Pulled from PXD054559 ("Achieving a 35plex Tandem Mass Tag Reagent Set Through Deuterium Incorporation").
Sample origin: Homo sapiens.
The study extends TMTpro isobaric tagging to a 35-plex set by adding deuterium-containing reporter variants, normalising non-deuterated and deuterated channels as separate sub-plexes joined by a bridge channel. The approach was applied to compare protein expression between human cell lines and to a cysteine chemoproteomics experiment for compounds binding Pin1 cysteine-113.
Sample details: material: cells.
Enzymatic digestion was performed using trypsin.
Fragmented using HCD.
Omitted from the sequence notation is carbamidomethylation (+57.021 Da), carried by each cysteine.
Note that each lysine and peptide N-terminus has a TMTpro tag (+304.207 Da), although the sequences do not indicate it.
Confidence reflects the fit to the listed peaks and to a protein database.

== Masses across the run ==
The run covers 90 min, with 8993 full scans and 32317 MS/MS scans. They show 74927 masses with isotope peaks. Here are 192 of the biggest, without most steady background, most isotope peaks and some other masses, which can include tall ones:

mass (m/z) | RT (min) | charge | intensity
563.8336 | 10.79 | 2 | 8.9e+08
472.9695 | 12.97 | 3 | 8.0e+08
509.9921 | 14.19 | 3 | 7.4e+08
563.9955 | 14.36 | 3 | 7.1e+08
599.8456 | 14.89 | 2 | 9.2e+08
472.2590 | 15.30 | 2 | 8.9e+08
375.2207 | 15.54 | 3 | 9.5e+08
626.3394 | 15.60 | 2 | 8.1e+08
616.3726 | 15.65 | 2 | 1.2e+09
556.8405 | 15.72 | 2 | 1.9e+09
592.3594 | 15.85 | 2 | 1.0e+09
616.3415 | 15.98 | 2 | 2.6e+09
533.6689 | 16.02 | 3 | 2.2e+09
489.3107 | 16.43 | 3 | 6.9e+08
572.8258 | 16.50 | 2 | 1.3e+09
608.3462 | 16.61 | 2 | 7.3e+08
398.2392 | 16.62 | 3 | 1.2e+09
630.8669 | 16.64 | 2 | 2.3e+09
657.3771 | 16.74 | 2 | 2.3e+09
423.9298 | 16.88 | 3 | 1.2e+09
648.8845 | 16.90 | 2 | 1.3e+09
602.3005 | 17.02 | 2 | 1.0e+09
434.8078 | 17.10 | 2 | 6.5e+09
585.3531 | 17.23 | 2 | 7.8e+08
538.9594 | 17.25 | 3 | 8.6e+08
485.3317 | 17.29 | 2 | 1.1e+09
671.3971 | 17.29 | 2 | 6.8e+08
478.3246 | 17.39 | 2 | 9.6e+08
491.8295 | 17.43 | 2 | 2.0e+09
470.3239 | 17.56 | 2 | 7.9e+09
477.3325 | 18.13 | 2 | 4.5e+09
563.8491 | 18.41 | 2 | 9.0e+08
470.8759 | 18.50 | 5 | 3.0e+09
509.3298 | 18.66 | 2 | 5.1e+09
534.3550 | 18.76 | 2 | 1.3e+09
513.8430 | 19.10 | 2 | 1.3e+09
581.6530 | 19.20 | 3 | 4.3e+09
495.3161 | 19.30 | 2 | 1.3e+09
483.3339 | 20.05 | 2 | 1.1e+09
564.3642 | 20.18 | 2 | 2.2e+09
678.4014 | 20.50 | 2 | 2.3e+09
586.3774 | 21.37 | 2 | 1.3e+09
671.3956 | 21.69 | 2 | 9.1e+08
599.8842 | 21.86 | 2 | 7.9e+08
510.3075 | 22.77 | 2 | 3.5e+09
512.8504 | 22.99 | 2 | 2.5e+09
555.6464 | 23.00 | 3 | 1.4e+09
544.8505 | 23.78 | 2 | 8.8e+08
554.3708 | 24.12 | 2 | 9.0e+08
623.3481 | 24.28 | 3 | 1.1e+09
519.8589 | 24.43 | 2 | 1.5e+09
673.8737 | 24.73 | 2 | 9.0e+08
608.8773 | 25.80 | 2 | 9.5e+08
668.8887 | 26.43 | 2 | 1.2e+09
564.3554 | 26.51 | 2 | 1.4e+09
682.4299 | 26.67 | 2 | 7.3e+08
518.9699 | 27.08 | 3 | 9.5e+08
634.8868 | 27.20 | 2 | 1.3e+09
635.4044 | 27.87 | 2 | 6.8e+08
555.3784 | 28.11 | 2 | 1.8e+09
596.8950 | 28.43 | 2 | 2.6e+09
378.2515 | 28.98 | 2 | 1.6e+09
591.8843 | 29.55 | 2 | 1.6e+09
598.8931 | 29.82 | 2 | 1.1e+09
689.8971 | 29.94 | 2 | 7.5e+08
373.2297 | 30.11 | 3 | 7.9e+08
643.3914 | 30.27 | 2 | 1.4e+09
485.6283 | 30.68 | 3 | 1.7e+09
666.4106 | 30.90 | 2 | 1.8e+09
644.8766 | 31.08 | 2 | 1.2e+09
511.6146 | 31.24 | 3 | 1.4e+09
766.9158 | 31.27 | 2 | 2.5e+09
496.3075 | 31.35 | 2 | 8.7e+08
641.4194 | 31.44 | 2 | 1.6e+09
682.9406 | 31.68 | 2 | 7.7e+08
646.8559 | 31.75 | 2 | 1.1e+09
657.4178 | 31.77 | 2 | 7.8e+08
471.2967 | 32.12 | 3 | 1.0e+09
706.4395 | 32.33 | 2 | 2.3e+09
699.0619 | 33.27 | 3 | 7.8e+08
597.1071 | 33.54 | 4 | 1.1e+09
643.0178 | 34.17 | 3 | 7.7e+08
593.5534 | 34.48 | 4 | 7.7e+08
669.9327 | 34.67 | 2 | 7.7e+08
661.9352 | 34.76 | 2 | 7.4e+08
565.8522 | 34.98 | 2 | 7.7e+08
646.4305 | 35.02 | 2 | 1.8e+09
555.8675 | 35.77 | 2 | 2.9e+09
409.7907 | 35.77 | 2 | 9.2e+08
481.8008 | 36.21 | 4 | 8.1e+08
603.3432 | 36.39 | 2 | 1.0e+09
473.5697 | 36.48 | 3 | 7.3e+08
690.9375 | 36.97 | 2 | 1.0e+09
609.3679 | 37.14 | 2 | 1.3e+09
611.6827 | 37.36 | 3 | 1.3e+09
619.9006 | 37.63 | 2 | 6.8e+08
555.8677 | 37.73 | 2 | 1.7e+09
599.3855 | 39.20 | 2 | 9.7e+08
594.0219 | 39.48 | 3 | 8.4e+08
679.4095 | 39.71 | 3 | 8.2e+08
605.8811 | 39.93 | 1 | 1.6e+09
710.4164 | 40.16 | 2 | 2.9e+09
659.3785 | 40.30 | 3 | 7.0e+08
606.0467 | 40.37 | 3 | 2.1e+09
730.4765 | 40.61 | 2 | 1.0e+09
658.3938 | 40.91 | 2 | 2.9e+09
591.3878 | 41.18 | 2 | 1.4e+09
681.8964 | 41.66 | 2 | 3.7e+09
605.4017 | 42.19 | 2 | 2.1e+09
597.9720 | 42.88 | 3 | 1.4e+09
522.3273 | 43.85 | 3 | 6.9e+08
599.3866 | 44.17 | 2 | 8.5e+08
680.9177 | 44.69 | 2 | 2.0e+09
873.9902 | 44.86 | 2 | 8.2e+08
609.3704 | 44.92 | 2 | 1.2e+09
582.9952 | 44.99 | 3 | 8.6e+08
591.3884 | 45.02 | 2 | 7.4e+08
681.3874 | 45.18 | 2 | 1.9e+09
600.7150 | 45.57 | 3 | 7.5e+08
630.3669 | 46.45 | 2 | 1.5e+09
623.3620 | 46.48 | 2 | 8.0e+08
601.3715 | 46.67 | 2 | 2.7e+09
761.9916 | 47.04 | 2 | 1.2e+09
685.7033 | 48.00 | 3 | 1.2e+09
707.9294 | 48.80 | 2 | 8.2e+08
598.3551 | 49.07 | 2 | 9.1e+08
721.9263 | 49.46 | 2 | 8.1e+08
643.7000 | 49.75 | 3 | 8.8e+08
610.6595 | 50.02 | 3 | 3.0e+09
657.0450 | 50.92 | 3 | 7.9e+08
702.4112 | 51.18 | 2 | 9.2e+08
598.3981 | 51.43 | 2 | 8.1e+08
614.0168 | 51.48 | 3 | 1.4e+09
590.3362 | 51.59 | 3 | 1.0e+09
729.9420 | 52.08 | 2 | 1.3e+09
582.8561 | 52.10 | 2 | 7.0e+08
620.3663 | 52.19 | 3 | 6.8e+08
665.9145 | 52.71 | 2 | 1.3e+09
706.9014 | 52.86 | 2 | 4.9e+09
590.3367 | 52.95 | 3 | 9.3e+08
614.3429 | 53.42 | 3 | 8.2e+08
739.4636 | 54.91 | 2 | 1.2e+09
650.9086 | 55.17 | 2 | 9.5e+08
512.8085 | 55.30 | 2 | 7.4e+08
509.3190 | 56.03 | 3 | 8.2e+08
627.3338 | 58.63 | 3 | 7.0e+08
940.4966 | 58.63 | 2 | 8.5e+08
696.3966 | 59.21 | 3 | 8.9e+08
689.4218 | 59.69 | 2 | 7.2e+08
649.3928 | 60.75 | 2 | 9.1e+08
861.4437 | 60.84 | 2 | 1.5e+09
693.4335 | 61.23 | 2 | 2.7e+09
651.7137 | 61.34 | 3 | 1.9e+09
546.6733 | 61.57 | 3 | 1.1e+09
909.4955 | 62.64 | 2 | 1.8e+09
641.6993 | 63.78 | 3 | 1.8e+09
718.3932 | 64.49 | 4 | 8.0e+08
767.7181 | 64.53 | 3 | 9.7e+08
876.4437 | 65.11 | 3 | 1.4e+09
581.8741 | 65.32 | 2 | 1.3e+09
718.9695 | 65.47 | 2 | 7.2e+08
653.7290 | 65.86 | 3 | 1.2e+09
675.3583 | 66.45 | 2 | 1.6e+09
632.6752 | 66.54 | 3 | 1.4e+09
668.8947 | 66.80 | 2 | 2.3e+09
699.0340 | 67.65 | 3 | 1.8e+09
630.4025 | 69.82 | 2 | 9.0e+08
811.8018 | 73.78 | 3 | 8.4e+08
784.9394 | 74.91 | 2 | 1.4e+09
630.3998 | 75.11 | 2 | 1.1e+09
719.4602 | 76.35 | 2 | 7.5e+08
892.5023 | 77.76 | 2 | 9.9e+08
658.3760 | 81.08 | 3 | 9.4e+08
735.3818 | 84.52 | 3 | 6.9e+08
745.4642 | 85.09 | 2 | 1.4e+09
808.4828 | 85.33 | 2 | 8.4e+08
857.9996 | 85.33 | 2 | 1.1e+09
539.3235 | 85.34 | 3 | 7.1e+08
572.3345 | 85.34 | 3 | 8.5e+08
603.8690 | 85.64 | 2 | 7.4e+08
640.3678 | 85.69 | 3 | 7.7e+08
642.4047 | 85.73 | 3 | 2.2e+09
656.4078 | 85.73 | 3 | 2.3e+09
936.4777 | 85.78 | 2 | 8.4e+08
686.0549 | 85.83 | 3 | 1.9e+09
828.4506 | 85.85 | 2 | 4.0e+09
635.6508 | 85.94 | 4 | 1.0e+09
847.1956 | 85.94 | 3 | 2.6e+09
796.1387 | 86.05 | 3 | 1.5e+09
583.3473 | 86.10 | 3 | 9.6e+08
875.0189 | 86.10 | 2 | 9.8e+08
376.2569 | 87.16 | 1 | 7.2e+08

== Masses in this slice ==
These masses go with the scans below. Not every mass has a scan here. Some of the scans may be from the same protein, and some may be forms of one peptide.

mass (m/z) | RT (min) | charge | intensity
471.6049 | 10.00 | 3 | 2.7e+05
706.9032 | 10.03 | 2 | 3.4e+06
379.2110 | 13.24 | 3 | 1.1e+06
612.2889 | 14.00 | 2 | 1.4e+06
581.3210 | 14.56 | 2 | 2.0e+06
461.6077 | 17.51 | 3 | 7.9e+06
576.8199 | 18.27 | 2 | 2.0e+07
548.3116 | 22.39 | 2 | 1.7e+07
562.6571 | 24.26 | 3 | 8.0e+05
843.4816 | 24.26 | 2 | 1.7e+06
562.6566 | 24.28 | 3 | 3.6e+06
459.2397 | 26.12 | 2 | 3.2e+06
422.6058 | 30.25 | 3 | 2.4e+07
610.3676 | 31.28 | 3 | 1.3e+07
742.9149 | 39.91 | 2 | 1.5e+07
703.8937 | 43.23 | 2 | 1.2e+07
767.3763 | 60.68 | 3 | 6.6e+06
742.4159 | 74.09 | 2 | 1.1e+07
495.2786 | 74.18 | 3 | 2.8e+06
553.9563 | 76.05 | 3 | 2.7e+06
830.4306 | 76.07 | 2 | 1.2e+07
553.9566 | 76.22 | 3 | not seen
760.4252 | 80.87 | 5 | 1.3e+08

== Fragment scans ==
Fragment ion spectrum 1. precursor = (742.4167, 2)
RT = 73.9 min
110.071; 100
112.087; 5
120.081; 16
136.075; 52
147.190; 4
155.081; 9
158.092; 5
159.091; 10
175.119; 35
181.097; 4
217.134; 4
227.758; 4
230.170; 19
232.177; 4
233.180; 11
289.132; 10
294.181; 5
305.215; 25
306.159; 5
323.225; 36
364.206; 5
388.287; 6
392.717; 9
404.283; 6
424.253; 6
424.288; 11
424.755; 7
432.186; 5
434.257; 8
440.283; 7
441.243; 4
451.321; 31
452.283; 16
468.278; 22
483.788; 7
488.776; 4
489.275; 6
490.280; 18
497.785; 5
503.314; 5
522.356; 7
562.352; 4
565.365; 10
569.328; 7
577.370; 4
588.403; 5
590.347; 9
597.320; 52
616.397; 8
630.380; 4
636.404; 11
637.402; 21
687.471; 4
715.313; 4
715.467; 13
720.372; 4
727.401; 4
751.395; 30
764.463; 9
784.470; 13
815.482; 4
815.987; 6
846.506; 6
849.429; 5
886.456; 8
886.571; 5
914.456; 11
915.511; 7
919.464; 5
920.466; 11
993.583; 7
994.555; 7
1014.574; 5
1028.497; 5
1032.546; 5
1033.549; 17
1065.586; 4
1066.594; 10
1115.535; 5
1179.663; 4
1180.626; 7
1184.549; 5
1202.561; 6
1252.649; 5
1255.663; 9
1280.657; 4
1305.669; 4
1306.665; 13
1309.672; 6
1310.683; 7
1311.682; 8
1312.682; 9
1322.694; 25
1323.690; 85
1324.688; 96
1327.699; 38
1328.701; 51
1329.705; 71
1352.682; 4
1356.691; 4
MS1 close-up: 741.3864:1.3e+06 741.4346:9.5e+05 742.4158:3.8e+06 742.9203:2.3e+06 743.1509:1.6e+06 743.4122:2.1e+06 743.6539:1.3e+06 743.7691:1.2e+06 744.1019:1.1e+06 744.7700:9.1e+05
Interpretation: FLAQTEALMR
Conf.: strong
Other contenders: none close
From: Glucose-6-phosphate isomerase (GPI, P06744)
Fragment ions:
y(1) 175.119
tag ion 305.215
y(4) 490.280
b(1) 452.283
imm. F 120.081
b(3) 636.404
a(1) 424.288
b(2) 565.365
y(2)-NH3 289.132
b(4) 764.463
b(6) 994.555
y(8) 919.464
y(1)-NH3 158.092
y(2) 306.159
y(9) 1032.546
imm. R-NH3 112.087
b(7) 1065.586
y(6) 720.372

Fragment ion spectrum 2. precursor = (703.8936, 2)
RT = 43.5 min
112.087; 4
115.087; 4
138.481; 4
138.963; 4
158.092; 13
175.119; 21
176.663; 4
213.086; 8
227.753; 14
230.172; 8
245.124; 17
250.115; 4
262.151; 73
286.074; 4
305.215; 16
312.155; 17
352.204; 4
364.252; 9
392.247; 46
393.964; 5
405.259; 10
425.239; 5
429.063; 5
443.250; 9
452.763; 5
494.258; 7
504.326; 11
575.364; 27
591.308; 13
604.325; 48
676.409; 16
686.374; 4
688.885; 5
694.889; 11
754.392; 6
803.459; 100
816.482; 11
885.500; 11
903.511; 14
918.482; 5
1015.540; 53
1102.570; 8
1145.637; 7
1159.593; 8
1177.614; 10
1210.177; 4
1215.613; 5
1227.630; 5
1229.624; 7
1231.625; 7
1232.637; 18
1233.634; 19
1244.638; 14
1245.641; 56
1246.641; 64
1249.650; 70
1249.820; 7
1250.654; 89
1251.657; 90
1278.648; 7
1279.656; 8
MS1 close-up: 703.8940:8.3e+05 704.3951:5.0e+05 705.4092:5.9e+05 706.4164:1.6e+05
Interpretation: SPDVLSLESR
Conf.: very strong
Other contenders: none close
From: Centrosomal protein of 135 kDa (CEP135, Q66GS9)
Fragment ions:
y(7) 803.459
y(2) 262.151
y(9) 1015.540
b(3) 604.325
b(1) 392.247
y(1) 175.119
y(2)-NH3 245.124
int(PDV) 312.155
tag ion 305.215
b(6) 903.511
y(5) 591.308
y(1)-NH3 158.092
b(5) 816.482
b(6)-H2O 885.500
precursor-H2O^2+ 694.889
a(1) 364.252
int(LSLE) 443.250
b(8) 1145.637
int(PDVL) 425.239
y(8) 918.482
imm. R-NH3 112.087

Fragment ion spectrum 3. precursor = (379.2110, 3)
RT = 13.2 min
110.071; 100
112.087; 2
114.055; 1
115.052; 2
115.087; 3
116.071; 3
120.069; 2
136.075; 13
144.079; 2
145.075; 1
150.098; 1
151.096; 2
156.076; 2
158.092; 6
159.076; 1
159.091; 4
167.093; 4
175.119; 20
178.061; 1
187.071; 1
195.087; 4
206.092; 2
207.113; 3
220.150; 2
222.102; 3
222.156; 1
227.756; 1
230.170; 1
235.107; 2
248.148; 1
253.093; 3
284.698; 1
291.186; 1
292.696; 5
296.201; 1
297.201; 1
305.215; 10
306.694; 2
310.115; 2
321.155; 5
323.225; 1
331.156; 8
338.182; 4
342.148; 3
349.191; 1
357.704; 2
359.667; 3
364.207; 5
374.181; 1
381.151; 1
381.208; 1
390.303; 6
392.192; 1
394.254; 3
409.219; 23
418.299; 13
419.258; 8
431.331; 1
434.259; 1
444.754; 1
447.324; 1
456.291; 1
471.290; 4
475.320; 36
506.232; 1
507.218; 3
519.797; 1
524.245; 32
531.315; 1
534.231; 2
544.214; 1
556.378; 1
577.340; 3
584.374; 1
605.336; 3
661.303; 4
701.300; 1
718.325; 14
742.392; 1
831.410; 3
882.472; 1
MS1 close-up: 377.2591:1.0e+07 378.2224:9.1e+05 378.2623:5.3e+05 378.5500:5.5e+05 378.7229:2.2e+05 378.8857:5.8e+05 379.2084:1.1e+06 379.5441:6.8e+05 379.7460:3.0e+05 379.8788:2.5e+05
Interpretation: LGHDAYR
Conf.: very strong
Other contenders: none close
From: Protein SON (SON, P18583)
Fragment ions:
imm. H 110.071
b(2) 475.320
y(4) 524.245
y(3) 409.219
y(1) 175.119
y(6) 718.325
imm. Y 136.075
b(1) 418.299
tag ion 305.215
y(5)^2+ 331.156
a(1) 390.303
y(1)-NH3 158.092
b(4)^2+ 364.207
y(2)-NH3 321.155
y(2) 338.182
int(GH-CO) 167.093
int(GH) 195.087
y(5) 661.303
int(HD) 253.093
y(6)^2+ 359.667
int(AY-CO) 207.113
y(4)-NH3 507.218
b(3)^2+ 306.694
imm. R-NH3 112.087
int(GHD) 310.115
int(AY) 235.107
y(3)-NH3 392.192
int(GHDA) 381.151
int(DA) 187.071
y(4)-H2O 506.232
int(DA-CO) 159.076
a(2) 447.324
y(6)-NH3 701.300

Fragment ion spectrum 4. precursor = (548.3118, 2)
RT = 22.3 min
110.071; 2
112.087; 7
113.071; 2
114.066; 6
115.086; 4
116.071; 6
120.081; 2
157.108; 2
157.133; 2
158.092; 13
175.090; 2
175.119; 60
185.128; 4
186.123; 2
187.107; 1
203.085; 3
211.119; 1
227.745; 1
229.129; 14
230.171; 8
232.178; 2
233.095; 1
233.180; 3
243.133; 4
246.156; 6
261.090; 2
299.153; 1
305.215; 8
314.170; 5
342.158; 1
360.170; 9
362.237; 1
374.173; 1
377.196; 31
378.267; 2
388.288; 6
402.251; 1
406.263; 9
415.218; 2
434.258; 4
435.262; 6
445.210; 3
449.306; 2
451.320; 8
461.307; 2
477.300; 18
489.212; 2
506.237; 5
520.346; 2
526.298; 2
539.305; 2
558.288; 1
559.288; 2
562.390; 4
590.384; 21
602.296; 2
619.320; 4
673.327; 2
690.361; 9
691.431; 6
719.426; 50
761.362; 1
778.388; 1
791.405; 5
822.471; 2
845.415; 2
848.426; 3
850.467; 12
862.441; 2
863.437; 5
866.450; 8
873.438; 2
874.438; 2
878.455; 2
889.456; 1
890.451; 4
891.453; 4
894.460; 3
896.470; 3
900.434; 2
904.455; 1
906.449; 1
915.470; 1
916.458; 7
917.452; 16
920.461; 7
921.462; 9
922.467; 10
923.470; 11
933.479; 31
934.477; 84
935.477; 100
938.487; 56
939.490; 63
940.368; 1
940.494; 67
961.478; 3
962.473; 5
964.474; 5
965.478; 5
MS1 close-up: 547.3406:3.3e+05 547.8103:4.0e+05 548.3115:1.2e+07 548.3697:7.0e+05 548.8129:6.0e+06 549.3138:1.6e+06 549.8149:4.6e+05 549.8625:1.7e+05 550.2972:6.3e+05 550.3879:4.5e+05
Interpretation: TALEMAR
Conf.: very strong
Other contenders: none close
From: rRNA N(6)-adenosine-methyltransferase METTL5 (METTL5, Q9NRN9)
Fragment ions:
y(1) 175.119
b(4) 719.426
y(3) 377.196
b(3) 590.384
b(2) 477.300
y(2)-NH3 229.129
y(1)-NH3 158.092
b(5) 850.467
y(6) 690.361
y(3)-NH3 360.170
b(1) 406.263
tag ion 305.215
imm. R-NH3 112.087
y(2) 246.156
a(4) 691.431
int(ALE) 314.170
y(4) 506.237
y(5) 619.320
a(3) 562.390
int(ALEM) 445.210
a(5) 822.471
y(1)-H2O 157.108
y(6)-NH3 673.327
y(4)-NH3 489.212
a(2) 449.306
precursor-H2O^2+ 539.305
a(1) 378.267
y(5)-NH3 602.296
int(LEM) 374.173

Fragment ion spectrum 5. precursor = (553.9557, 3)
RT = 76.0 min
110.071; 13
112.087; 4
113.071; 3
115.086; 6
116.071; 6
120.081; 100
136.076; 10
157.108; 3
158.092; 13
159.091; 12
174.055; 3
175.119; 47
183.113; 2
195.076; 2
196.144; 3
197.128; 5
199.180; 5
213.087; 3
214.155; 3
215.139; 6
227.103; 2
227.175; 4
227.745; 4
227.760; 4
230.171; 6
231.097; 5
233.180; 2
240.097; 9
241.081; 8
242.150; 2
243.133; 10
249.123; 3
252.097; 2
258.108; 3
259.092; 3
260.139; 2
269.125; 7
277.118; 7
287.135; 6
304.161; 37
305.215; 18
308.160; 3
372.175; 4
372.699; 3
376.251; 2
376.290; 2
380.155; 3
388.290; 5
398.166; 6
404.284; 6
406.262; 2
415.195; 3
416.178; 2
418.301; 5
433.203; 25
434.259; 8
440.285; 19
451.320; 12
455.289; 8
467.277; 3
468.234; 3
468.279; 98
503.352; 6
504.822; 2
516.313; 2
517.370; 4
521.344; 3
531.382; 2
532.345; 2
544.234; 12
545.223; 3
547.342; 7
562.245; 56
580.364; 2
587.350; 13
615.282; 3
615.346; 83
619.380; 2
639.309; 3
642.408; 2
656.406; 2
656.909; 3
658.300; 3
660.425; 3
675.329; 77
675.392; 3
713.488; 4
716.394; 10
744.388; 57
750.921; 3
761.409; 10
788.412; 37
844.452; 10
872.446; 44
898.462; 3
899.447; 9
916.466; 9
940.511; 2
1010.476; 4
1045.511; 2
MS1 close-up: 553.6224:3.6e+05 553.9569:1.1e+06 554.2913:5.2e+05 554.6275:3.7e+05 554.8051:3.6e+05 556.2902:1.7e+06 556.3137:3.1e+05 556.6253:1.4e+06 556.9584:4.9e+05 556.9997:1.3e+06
Interpretation: YFEQLLEEER
Conf.: very strong
Other contenders: none close
From: Prolyl 4-hydroxylase subunit alpha-2 (P4HA2, O15460)
Fragment ions:
imm. F 120.081
b(1) 468.279
b(2) 615.346
y(5) 675.329
b(3) 744.388
y(4) 562.245
y(1) 175.119
b(4) 872.446
y(6) 788.412
y(2) 304.161
y(3) 433.203
a(1) 440.285
tag ion 305.215
a(2) 587.350
y(1)-NH3 158.092
y(4)-H2O 544.234
int(LE) 243.133
a(3) 716.394
a(4) 844.452
imm. Y 136.076
int(EQ-H2O) 240.097
y(7)-NH3 899.447
y(7) 916.466
int(EE-H2O) 241.081
int(FE) 277.118
int(LE-CO) 215.139
y(2)-NH3 287.135
int(LL-CO) 199.180
int(EE-CO) 231.097
imm. R-NH3 112.087
int(LL) 227.175
int(LEE) 372.175
int(EE) 259.092
y(5)-NH3 658.300
int(QL-CO) 214.155
y(7)-H2O 898.462
int(EQ) 258.108
y(4)-NH3 545.223
y(1)-H2O 157.108
y(3)-H2O 415.195
int(FE-CO) 249.123
int(QL) 242.150
y(3)-NH3 416.178
y(8) 1045.511

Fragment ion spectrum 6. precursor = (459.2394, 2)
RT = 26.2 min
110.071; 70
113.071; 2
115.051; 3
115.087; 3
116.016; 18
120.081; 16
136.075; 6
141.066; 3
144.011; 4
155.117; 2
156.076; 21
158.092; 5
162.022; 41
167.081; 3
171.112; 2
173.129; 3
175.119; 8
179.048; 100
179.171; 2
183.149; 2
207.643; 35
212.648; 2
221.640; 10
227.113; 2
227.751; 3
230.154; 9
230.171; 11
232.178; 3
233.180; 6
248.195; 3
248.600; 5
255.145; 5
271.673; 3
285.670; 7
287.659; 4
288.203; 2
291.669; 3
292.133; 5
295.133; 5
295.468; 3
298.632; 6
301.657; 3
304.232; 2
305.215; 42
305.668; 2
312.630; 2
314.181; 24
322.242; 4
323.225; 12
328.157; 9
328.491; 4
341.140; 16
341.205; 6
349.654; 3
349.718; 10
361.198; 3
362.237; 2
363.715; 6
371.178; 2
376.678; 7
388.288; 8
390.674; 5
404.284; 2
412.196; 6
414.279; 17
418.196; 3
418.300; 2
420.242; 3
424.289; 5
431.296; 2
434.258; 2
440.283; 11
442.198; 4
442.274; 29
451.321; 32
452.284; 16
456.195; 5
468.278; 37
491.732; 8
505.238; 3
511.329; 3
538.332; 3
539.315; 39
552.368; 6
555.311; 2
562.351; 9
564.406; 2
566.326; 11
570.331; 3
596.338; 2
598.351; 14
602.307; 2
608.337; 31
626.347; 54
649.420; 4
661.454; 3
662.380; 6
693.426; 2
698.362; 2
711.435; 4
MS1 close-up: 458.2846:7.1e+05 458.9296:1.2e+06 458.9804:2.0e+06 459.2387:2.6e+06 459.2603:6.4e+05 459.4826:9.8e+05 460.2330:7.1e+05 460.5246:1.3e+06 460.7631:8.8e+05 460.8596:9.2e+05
Interpretation: no reliable match

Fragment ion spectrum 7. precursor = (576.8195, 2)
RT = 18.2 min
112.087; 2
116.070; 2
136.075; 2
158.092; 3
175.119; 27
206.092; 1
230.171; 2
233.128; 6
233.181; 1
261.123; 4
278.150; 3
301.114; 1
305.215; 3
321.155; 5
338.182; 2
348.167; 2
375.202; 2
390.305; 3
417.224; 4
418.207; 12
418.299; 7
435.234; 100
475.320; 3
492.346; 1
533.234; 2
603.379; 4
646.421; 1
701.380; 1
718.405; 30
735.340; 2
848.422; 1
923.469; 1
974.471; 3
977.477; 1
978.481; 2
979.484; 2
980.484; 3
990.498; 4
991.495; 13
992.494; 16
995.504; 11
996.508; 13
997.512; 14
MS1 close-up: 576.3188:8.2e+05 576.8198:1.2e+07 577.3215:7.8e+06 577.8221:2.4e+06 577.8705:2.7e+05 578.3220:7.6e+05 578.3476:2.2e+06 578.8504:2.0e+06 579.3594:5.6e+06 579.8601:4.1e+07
Interpretation: LGQDPYR
Conf.: very strong
Other contenders: none close
From: Protein SON (SON, P18583)
Fragment ions:
y(3) 435.234
b(4) 718.405
y(1) 175.119
y(3)-NH3 418.207
b(1) 418.299
int(PY-CO) 233.128
y(2)-NH3 321.155
b(3) 603.379
y(3)-H2O 417.224
int(PY) 261.123
y(1)-NH3 158.092
a(1) 390.305
b(2) 475.320
tag ion 305.215
imm. Y 136.075
y(4)-NH3 533.234
y(6) 735.340
imm. R-NH3 112.087
y(2) 338.182
b(4)-NH3 701.380
int(GQD) 301.114

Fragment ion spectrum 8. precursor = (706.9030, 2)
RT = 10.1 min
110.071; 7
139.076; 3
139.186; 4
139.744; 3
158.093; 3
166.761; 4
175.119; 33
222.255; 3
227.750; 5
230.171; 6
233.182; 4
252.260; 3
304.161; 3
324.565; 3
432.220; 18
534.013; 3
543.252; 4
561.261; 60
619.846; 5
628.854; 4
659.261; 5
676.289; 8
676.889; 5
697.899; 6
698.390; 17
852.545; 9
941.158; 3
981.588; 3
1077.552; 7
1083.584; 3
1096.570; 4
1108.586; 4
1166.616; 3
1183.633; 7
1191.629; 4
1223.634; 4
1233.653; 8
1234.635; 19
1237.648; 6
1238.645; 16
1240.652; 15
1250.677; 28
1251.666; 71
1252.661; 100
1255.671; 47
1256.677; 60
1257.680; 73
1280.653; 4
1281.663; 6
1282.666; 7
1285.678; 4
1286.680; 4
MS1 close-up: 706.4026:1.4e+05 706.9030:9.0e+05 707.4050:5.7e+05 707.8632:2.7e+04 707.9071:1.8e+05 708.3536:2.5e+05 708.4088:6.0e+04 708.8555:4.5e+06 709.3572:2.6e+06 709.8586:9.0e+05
Interpretation: KDEAGER
Conf.: strong
Other contenders: none close
From: Polyamine-modulated factor 1-binding protein 1 (PMFBP1, Q8TBY8)
Fragment ions:
y(5) 561.261
y(1) 175.119
y(4) 432.220
precursor-NH3^2+ 698.390
b(2) 852.545
y(6) 676.289
precursor-H2O^2+ 697.899
y(6)-NH3 659.261
b(6)^2+ 619.846
y(5)-H2O 543.252
b(3) 981.588
y(1)-NH3 158.093
y(2) 304.161

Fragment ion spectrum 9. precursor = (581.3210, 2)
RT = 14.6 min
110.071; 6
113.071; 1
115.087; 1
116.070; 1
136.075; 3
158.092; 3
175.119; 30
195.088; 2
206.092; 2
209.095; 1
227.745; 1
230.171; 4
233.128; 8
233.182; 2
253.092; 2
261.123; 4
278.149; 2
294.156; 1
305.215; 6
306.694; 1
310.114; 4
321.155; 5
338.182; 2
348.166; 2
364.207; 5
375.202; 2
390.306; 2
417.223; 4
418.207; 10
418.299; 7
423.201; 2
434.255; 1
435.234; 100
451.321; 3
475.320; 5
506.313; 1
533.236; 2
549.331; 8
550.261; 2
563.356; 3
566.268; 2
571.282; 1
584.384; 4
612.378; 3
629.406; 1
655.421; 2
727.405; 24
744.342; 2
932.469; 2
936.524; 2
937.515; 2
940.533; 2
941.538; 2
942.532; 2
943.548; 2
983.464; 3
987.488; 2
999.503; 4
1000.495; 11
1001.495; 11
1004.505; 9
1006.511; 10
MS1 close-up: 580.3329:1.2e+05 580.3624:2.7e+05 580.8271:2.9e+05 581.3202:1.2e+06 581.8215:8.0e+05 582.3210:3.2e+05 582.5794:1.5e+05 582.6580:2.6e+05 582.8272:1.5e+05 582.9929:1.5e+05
Interpretation: LGHDPYR
Conf.: very strong
Other contenders: none close
From: Protein SON (SON, P18583)
Fragment ions:
y(3) 435.234
y(1) 175.119
b(4) 727.405
y(3)-NH3 418.207
int(PY-CO) 233.128
b(1) 418.299
imm. H 110.071
tag ion 305.215
y(2)-NH3 321.155
b(4)^2+ 364.207
b(2) 475.320
y(3)-H2O 417.223
int(GHD) 310.114
int(PY) 261.123
a(3) 584.384
y(1)-NH3 158.092
b(3) 612.378
imm. Y 136.075
a(1) 390.306
y(6) 744.342
int(HD) 253.092
y(4)-NH3 533.236
y(4) 550.261
int(GH) 195.088
y(2) 338.182

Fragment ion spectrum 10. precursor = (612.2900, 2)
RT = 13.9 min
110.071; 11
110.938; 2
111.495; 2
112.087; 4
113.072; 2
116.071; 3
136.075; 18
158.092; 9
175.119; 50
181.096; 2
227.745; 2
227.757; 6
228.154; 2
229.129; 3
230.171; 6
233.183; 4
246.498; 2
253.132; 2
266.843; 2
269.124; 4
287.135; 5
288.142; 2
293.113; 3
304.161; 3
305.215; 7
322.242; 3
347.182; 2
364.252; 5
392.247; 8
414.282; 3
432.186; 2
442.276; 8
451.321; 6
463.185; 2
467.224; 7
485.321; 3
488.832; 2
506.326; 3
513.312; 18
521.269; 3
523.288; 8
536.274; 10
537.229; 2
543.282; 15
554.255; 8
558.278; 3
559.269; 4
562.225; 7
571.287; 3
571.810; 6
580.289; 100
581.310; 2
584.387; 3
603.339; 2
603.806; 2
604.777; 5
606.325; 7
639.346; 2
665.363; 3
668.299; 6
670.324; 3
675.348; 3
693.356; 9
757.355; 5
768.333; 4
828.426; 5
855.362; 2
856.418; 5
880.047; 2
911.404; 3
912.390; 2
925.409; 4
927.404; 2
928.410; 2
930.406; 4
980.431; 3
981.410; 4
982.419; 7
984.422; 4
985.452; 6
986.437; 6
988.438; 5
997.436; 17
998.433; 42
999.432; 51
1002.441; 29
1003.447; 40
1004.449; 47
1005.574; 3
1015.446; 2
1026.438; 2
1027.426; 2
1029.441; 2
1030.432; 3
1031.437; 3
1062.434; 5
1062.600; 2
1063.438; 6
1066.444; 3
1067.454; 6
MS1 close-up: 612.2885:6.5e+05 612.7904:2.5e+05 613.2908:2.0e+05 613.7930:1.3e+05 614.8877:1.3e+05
Interpretation: SMM(+15.99)SYER
Conf.: strong
Other contenders: SM(+15.99)MSYER, very weak
Positional isomers that this scan does not fully resolve.
From: Protein SON (SON, P18583)
Fragment ions (best match):
precursor-CH4SO^2+ 580.289
y(1) 175.119
imm. Y 136.075
b(4)-CH4SO 693.356
y(1)-NH3 158.092
y(4) 554.255
b(2) 523.288
b(1) 392.247
y(3) 467.224
b(3)-CH4SO 606.325
tag ion 305.215
y(2)-NH3 287.135
b(5)-CH4SO 856.418
a(1) 364.252
b(4) 757.355
imm. R-NH3 112.087
y(6)-CH4SO 768.333
b(6)-H2O 1031.437
y(2) 304.161
b(3) 670.324
y(4)-NH3 537.229

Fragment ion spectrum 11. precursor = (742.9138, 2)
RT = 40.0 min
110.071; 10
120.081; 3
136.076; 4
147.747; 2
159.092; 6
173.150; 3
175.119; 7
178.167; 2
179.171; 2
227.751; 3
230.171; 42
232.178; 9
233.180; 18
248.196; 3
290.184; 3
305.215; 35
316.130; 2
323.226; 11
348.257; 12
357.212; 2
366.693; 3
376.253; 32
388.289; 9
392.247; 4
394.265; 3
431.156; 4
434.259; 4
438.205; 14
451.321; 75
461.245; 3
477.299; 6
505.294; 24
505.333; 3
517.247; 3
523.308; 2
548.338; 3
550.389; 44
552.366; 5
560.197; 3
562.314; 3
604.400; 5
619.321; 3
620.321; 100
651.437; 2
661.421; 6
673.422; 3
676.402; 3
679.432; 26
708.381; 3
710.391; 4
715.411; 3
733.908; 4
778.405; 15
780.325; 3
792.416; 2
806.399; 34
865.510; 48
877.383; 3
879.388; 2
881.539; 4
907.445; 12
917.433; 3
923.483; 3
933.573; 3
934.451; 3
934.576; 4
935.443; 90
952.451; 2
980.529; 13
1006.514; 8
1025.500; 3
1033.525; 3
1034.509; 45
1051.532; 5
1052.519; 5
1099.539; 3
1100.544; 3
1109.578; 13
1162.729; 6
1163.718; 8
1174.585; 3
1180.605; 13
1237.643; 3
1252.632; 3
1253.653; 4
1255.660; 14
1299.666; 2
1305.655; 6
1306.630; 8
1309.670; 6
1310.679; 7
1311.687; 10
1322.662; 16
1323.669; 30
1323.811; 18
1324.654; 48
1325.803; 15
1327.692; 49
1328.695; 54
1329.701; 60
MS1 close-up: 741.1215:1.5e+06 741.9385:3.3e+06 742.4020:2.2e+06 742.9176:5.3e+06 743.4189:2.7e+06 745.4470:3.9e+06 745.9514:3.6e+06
Interpretation: AEDWEVK
Conf.: very strong
Other contenders: none close
From: Centrosomal protein of 135 kDa (CEP135, Q66GS9)
Fragment ions:
b(3) 620.321
b(5) 935.443
y(1) 451.321
y(4) 865.510
b(6) 1034.509
y(2) 550.389
tag ion 305.215
b(4) 806.399
b(1) 376.253
y(3) 679.432
b(2) 505.294
a(4) 778.405
y(6) 1109.578
y(5) 980.529
a(1) 348.257
a(5) 907.445
a(6) 1006.514
a(2) 477.299
imm. W 159.092
y(3)-H2O 661.421
precursor-H2O^2+ 733.908
int(EDW) 431.156
b(5)-H2O 917.433
int(EDWE) 560.197
int(WE) 316.130

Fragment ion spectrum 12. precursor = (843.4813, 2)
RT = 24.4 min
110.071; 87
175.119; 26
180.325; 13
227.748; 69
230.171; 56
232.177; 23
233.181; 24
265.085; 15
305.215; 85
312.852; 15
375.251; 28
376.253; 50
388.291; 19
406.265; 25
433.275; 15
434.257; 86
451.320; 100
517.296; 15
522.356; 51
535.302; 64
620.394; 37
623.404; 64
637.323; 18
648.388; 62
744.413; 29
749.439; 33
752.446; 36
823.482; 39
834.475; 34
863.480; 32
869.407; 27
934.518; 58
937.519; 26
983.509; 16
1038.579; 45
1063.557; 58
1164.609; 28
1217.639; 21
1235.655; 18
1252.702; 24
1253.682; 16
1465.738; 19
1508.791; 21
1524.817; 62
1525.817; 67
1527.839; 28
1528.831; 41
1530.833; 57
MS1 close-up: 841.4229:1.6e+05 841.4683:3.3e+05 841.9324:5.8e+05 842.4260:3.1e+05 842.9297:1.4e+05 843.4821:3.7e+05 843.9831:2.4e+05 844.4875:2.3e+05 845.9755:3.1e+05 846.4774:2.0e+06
Interpretation: ETITNAETAK
Conf.: very strong
Other contenders: none close
From: Glucose-6-phosphate isomerase (GPI, P06744)
Fragment ions:
y(1) 451.320
b(1) 434.257
tag ion 305.215
b(2) 535.302
y(3) 623.404
b(3) 648.388
b(7) 1063.557
b(6) 934.518
y(2) 522.356
y(7) 1038.579
y(5) 823.482
a(3) 620.394
y(4) 752.446
precursor-H2O^2+ 834.475
b(4) 749.439
b(5) 863.480
b(8) 1164.609
y(6) 937.519
a(1) 406.265
y(9) 1252.702
b(9)-H2O 1217.639
b(9) 1235.655
b(2)-H2O 517.296

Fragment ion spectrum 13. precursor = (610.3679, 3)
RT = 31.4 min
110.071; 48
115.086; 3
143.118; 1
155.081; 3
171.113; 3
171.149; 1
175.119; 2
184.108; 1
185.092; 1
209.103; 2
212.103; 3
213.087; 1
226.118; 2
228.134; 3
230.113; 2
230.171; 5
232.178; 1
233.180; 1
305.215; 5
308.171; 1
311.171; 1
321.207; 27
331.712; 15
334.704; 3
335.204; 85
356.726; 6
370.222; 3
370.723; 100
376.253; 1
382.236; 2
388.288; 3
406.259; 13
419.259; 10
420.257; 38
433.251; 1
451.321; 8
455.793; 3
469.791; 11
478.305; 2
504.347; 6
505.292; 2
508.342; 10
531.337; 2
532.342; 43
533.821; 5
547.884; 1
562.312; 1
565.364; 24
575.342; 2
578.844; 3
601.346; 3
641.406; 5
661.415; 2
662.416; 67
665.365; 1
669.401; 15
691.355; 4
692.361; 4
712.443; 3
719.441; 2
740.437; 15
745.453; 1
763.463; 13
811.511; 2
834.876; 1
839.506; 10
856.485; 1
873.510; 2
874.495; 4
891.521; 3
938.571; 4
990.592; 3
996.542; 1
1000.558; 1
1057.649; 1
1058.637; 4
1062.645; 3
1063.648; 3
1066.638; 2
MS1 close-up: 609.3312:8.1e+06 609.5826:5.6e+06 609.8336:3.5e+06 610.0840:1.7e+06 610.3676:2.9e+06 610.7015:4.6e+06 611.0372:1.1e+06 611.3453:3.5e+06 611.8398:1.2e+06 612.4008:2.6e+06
Interpretation: NLHAVVQTPGGK
Conf.: very strong
Other contenders: none close
From: Centrosomal protein of 135 kDa (CEP135, Q66GS9)
Fragment ions:
b(4)^2+ 370.723
b(3)^2+ 335.204
y(4) 662.416
imm. H 110.071
b(2) 532.342
b(5)^2+ 420.257
y(3) 565.364
b(4) 740.437
b(3) 669.401
y(4)^2+ 331.712
y(5) 763.463
b(6)^2+ 469.791
y(2) 508.342
b(5) 839.506
b(1) 419.259
y(1) 451.321
a(2) 504.347
tag ion 305.215
b(7)^2+ 533.821
a(3) 641.406
b(6) 938.571
y(6)-NH3 874.495
int(PGG) 212.103
int(VQ) 228.134
int(AV) 171.113
y(6) 891.521
y(7) 990.592
a(4) 712.443
int(PG) 155.081
b(8)-H2O^2+ 575.342
a(5) 811.511
y(6)-H2O 873.510
int(QT) 230.113
b(7) 1066.638
y(5)^2+ 382.236
int(HA) 209.103
y(5)-H2O 745.453
int(AV-CO) 143.118
int(HAV) 308.171

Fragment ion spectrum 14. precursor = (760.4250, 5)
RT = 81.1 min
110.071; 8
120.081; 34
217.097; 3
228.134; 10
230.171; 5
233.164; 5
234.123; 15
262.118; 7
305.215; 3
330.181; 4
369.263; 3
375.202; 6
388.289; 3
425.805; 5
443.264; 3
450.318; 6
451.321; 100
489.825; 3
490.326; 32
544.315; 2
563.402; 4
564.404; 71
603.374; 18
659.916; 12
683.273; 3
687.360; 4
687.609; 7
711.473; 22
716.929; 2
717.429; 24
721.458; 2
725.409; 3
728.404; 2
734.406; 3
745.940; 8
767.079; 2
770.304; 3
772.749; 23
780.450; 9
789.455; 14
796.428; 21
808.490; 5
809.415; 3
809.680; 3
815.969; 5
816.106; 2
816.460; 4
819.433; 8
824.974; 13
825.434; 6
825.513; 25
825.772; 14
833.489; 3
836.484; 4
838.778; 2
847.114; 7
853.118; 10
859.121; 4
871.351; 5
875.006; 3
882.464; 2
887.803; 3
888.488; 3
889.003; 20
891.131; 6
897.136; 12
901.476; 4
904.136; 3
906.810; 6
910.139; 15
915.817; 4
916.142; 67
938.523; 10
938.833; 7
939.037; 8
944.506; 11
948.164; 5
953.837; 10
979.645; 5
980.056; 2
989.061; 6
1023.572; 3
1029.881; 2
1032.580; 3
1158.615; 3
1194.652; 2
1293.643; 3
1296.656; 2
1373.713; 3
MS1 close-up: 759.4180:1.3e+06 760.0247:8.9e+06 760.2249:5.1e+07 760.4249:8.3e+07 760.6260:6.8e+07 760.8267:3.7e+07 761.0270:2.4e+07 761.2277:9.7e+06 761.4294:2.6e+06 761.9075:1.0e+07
Interpretation: KIEPELDGSAQVTSHDASTNGLINFIK selected as M+1
Conf.: strong
Other contenders: none close
From: Glucose-6-phosphate isomerase (GPI, P06744)
Fragment ions:
y(1) 451.321
y(2) 564.404
b(21)^3+ 916.142
imm. F 120.081
b(3)^2+ 490.326
y(4) 825.513
b(7)^2+ 717.429
b(16)^3+ 772.749
y(3) 711.473
b(17)^3+ 796.428
b(11)^2+ 889.003
b(5)^2+ 603.374
int(NF-CO) 234.123
b(9)^2+ 789.455
b(18)^3+ M+1 825.772
b(10)^2+ 824.974
b(20)^3+ 897.136
b(6)^2+ 659.916
b(22)^3+ 953.837
int(QV) 228.134
b(9)-H2O^2+ 780.450
b(8)^2+ 745.940
imm. H 110.071
int(NF) 262.118
b(18)^3+ 825.434
int(INF) 375.202
b(13)^2+ 989.061
b(10)-H2O^2+ 815.969
y(4)-NH3 808.490
b(3) 979.645
b(2)^2+ 425.805
b(10)-NH3^2+ 816.460
b(19)^3+ 859.121
b(1)^2+ 369.263
tag ion 305.215
b(14)-H2O^2+ 1023.572
b(16)^2+ 1158.615
b(14)^2+ 1032.580
b(21)^2+ 1373.713
b(15)^3+ 734.406
b(13)-H2O^2+ 980.056

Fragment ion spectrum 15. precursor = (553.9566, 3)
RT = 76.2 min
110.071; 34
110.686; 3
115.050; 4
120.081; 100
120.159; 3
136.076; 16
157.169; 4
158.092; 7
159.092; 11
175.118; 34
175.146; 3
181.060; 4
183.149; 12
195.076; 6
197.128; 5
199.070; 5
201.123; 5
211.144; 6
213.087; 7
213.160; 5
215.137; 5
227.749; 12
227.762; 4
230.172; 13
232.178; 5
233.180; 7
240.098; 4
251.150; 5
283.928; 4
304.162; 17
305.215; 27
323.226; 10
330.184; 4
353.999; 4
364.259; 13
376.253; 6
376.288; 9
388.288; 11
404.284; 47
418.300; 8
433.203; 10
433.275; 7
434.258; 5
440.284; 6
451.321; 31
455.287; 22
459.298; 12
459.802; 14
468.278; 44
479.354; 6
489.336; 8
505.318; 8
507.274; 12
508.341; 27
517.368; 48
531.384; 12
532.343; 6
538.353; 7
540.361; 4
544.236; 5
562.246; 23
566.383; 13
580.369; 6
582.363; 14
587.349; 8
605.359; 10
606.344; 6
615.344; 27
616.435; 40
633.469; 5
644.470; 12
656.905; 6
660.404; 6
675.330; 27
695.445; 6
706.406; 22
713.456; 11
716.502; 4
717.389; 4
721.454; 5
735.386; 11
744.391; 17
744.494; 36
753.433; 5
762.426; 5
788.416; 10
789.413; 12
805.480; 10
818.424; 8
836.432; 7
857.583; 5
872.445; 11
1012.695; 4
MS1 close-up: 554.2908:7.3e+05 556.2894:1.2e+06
Same precursor as scan 5 and at about the same time. Shared peaks include that scan's b(3), b(4), y(1), y(2), y(3), y(4), y(5) and y(6).
Interpretation: YFEQLLEEER
Conf.: very strong
Other contenders: none close
From: Prolyl 4-hydroxylase subunit alpha-2 (P4HA2, O15460)
Fragment ions:
imm. F 120.081
b(1) 468.278
y(1) 175.118
b(2) 615.344
tag ion 305.215
y(5) 675.330
y(4) 562.246
b(3) 744.391
y(2) 304.162
imm. Y 136.076
b(4) 872.445
y(3) 433.203
y(6) 788.416
a(2) 587.349
y(1)-NH3 158.092
a(1) 440.284
y(4)-H2O 544.236

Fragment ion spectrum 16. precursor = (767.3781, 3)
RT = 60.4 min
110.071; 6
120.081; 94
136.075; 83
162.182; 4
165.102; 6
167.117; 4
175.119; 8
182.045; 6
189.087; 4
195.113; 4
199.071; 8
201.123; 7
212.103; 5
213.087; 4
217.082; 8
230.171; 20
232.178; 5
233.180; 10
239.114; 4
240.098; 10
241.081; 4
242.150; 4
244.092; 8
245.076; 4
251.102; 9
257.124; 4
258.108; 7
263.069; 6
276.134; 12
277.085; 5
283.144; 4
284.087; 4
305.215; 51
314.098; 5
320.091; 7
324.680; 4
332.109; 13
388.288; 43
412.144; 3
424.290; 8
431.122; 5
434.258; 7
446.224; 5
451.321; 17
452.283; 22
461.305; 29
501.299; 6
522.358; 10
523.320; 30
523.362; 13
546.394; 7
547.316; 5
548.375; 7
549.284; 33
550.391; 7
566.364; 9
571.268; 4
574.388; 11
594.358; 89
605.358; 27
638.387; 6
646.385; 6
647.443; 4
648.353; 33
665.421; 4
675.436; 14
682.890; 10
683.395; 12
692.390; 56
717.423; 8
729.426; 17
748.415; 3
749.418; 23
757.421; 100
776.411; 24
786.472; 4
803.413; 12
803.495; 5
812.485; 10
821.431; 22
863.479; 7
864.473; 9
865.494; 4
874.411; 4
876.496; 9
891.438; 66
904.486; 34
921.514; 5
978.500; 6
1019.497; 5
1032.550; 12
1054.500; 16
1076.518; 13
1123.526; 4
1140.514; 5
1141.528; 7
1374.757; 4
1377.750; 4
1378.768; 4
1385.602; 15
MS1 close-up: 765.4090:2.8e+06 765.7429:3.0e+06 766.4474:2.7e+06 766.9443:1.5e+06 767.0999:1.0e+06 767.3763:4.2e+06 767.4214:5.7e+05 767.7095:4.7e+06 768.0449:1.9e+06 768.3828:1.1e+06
Interpretation: FAAYFQQGDM(+15.99)ESN(-17.03)GK
Conf.: moderate
Other contenders: none close
From: Glucose-6-phosphate isomerase (GPI, P06744), if the peptide is right
Fragment ions:
b(4) 757.421
imm. F 120.081
b(3) 594.358
imm. Y 136.075
y(4) 692.390
tag ion 305.215
b(5) 904.486
b(2) 523.320
y(3) 605.358
b(1) 452.283
y(5) 821.431
y(1) 451.321
a(4) 729.426
y(8)-CH4SO 1076.518
b(6) 1032.550
int(FQ) 276.134
a(5) 876.496
a(3) 566.364
int(ES-H2O) 199.071
int(ES) 217.082
a(1) 424.290
int(GDM(+15.99)) 320.091
int(DM(+15.99)) 263.069
int(M(+15.99)E) 277.085
y(7)-CH4SO 1019.497
int(ESN(-17.03)) 314.098
y(8) 1140.514
int(ES-CO) 189.087
int(QQ) 257.124

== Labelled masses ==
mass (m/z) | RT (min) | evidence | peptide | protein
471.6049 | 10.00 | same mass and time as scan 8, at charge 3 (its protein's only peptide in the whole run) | KDEAGER | PMFBP1 (rests on one peptide)
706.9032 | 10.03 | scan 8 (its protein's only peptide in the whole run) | KDEAGER | PMFBP1 (rests on one peptide)
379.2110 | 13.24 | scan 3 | LGHDAYR | SON
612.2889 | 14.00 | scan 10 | SMM(+15.99)SYER (site uncertain) | SON
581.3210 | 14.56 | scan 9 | LGHDPYR | SON
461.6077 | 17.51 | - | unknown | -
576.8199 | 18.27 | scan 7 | LGQDPYR | SON
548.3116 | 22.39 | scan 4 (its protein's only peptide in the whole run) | TALEMAR | METTL5 (rests on one peptide)
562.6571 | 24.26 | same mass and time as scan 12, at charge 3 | ETITNAETAK | GPI
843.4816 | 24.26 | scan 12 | ETITNAETAK | GPI
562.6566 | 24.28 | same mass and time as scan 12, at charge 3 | ETITNAETAK | GPI
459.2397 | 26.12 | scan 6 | unknown | -
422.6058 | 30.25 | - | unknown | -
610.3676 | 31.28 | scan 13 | NLHAVVQTPGGK | CEP135
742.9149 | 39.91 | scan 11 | AEDWEVK | CEP135
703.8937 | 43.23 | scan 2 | SPDVLSLESR | CEP135
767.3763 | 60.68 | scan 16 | FAAYFQQGDM(+15.99)ESN(-17.03)GK (uncertain) | GPI, if the peptide is right
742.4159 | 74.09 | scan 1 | FLAQTEALMR | GPI
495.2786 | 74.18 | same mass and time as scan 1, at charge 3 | FLAQTEALMR | GPI
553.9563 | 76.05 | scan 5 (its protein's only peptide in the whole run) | YFEQLLEEER | P4HA2 (rests on one peptide)
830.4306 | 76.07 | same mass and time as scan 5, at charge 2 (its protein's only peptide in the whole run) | YFEQLLEEER | P4HA2 (rests on one peptide)
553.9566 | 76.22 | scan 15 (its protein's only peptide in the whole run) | YFEQLLEEER | P4HA2 (rests on one peptide)
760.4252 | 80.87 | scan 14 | KIEPELDGSAQVTSHDASTNGLINFIK selected as M+1 | GPI

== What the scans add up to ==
- Scans 1, 12 and 14: 3 peptides of Glucose-6-phosphate isomerase (GPI, P06744). These scans cover residues 217-226, 429-438 and 524-550 of its 558 residues. Scan 16 may belong here too.
- Scans 2, 11 and 13: 3 peptides of Centrosomal protein of 135 kDa (CEP135, Q66GS9). These scans cover residues 149-160, 253-262 and 890-896 of its 1140 residues.
- Scans 3, 7, 9 and 10: 4 peptides of Protein SON (SON, P18583). These scans cover residues 930-950 and 1016-1022 of its 2426 residues.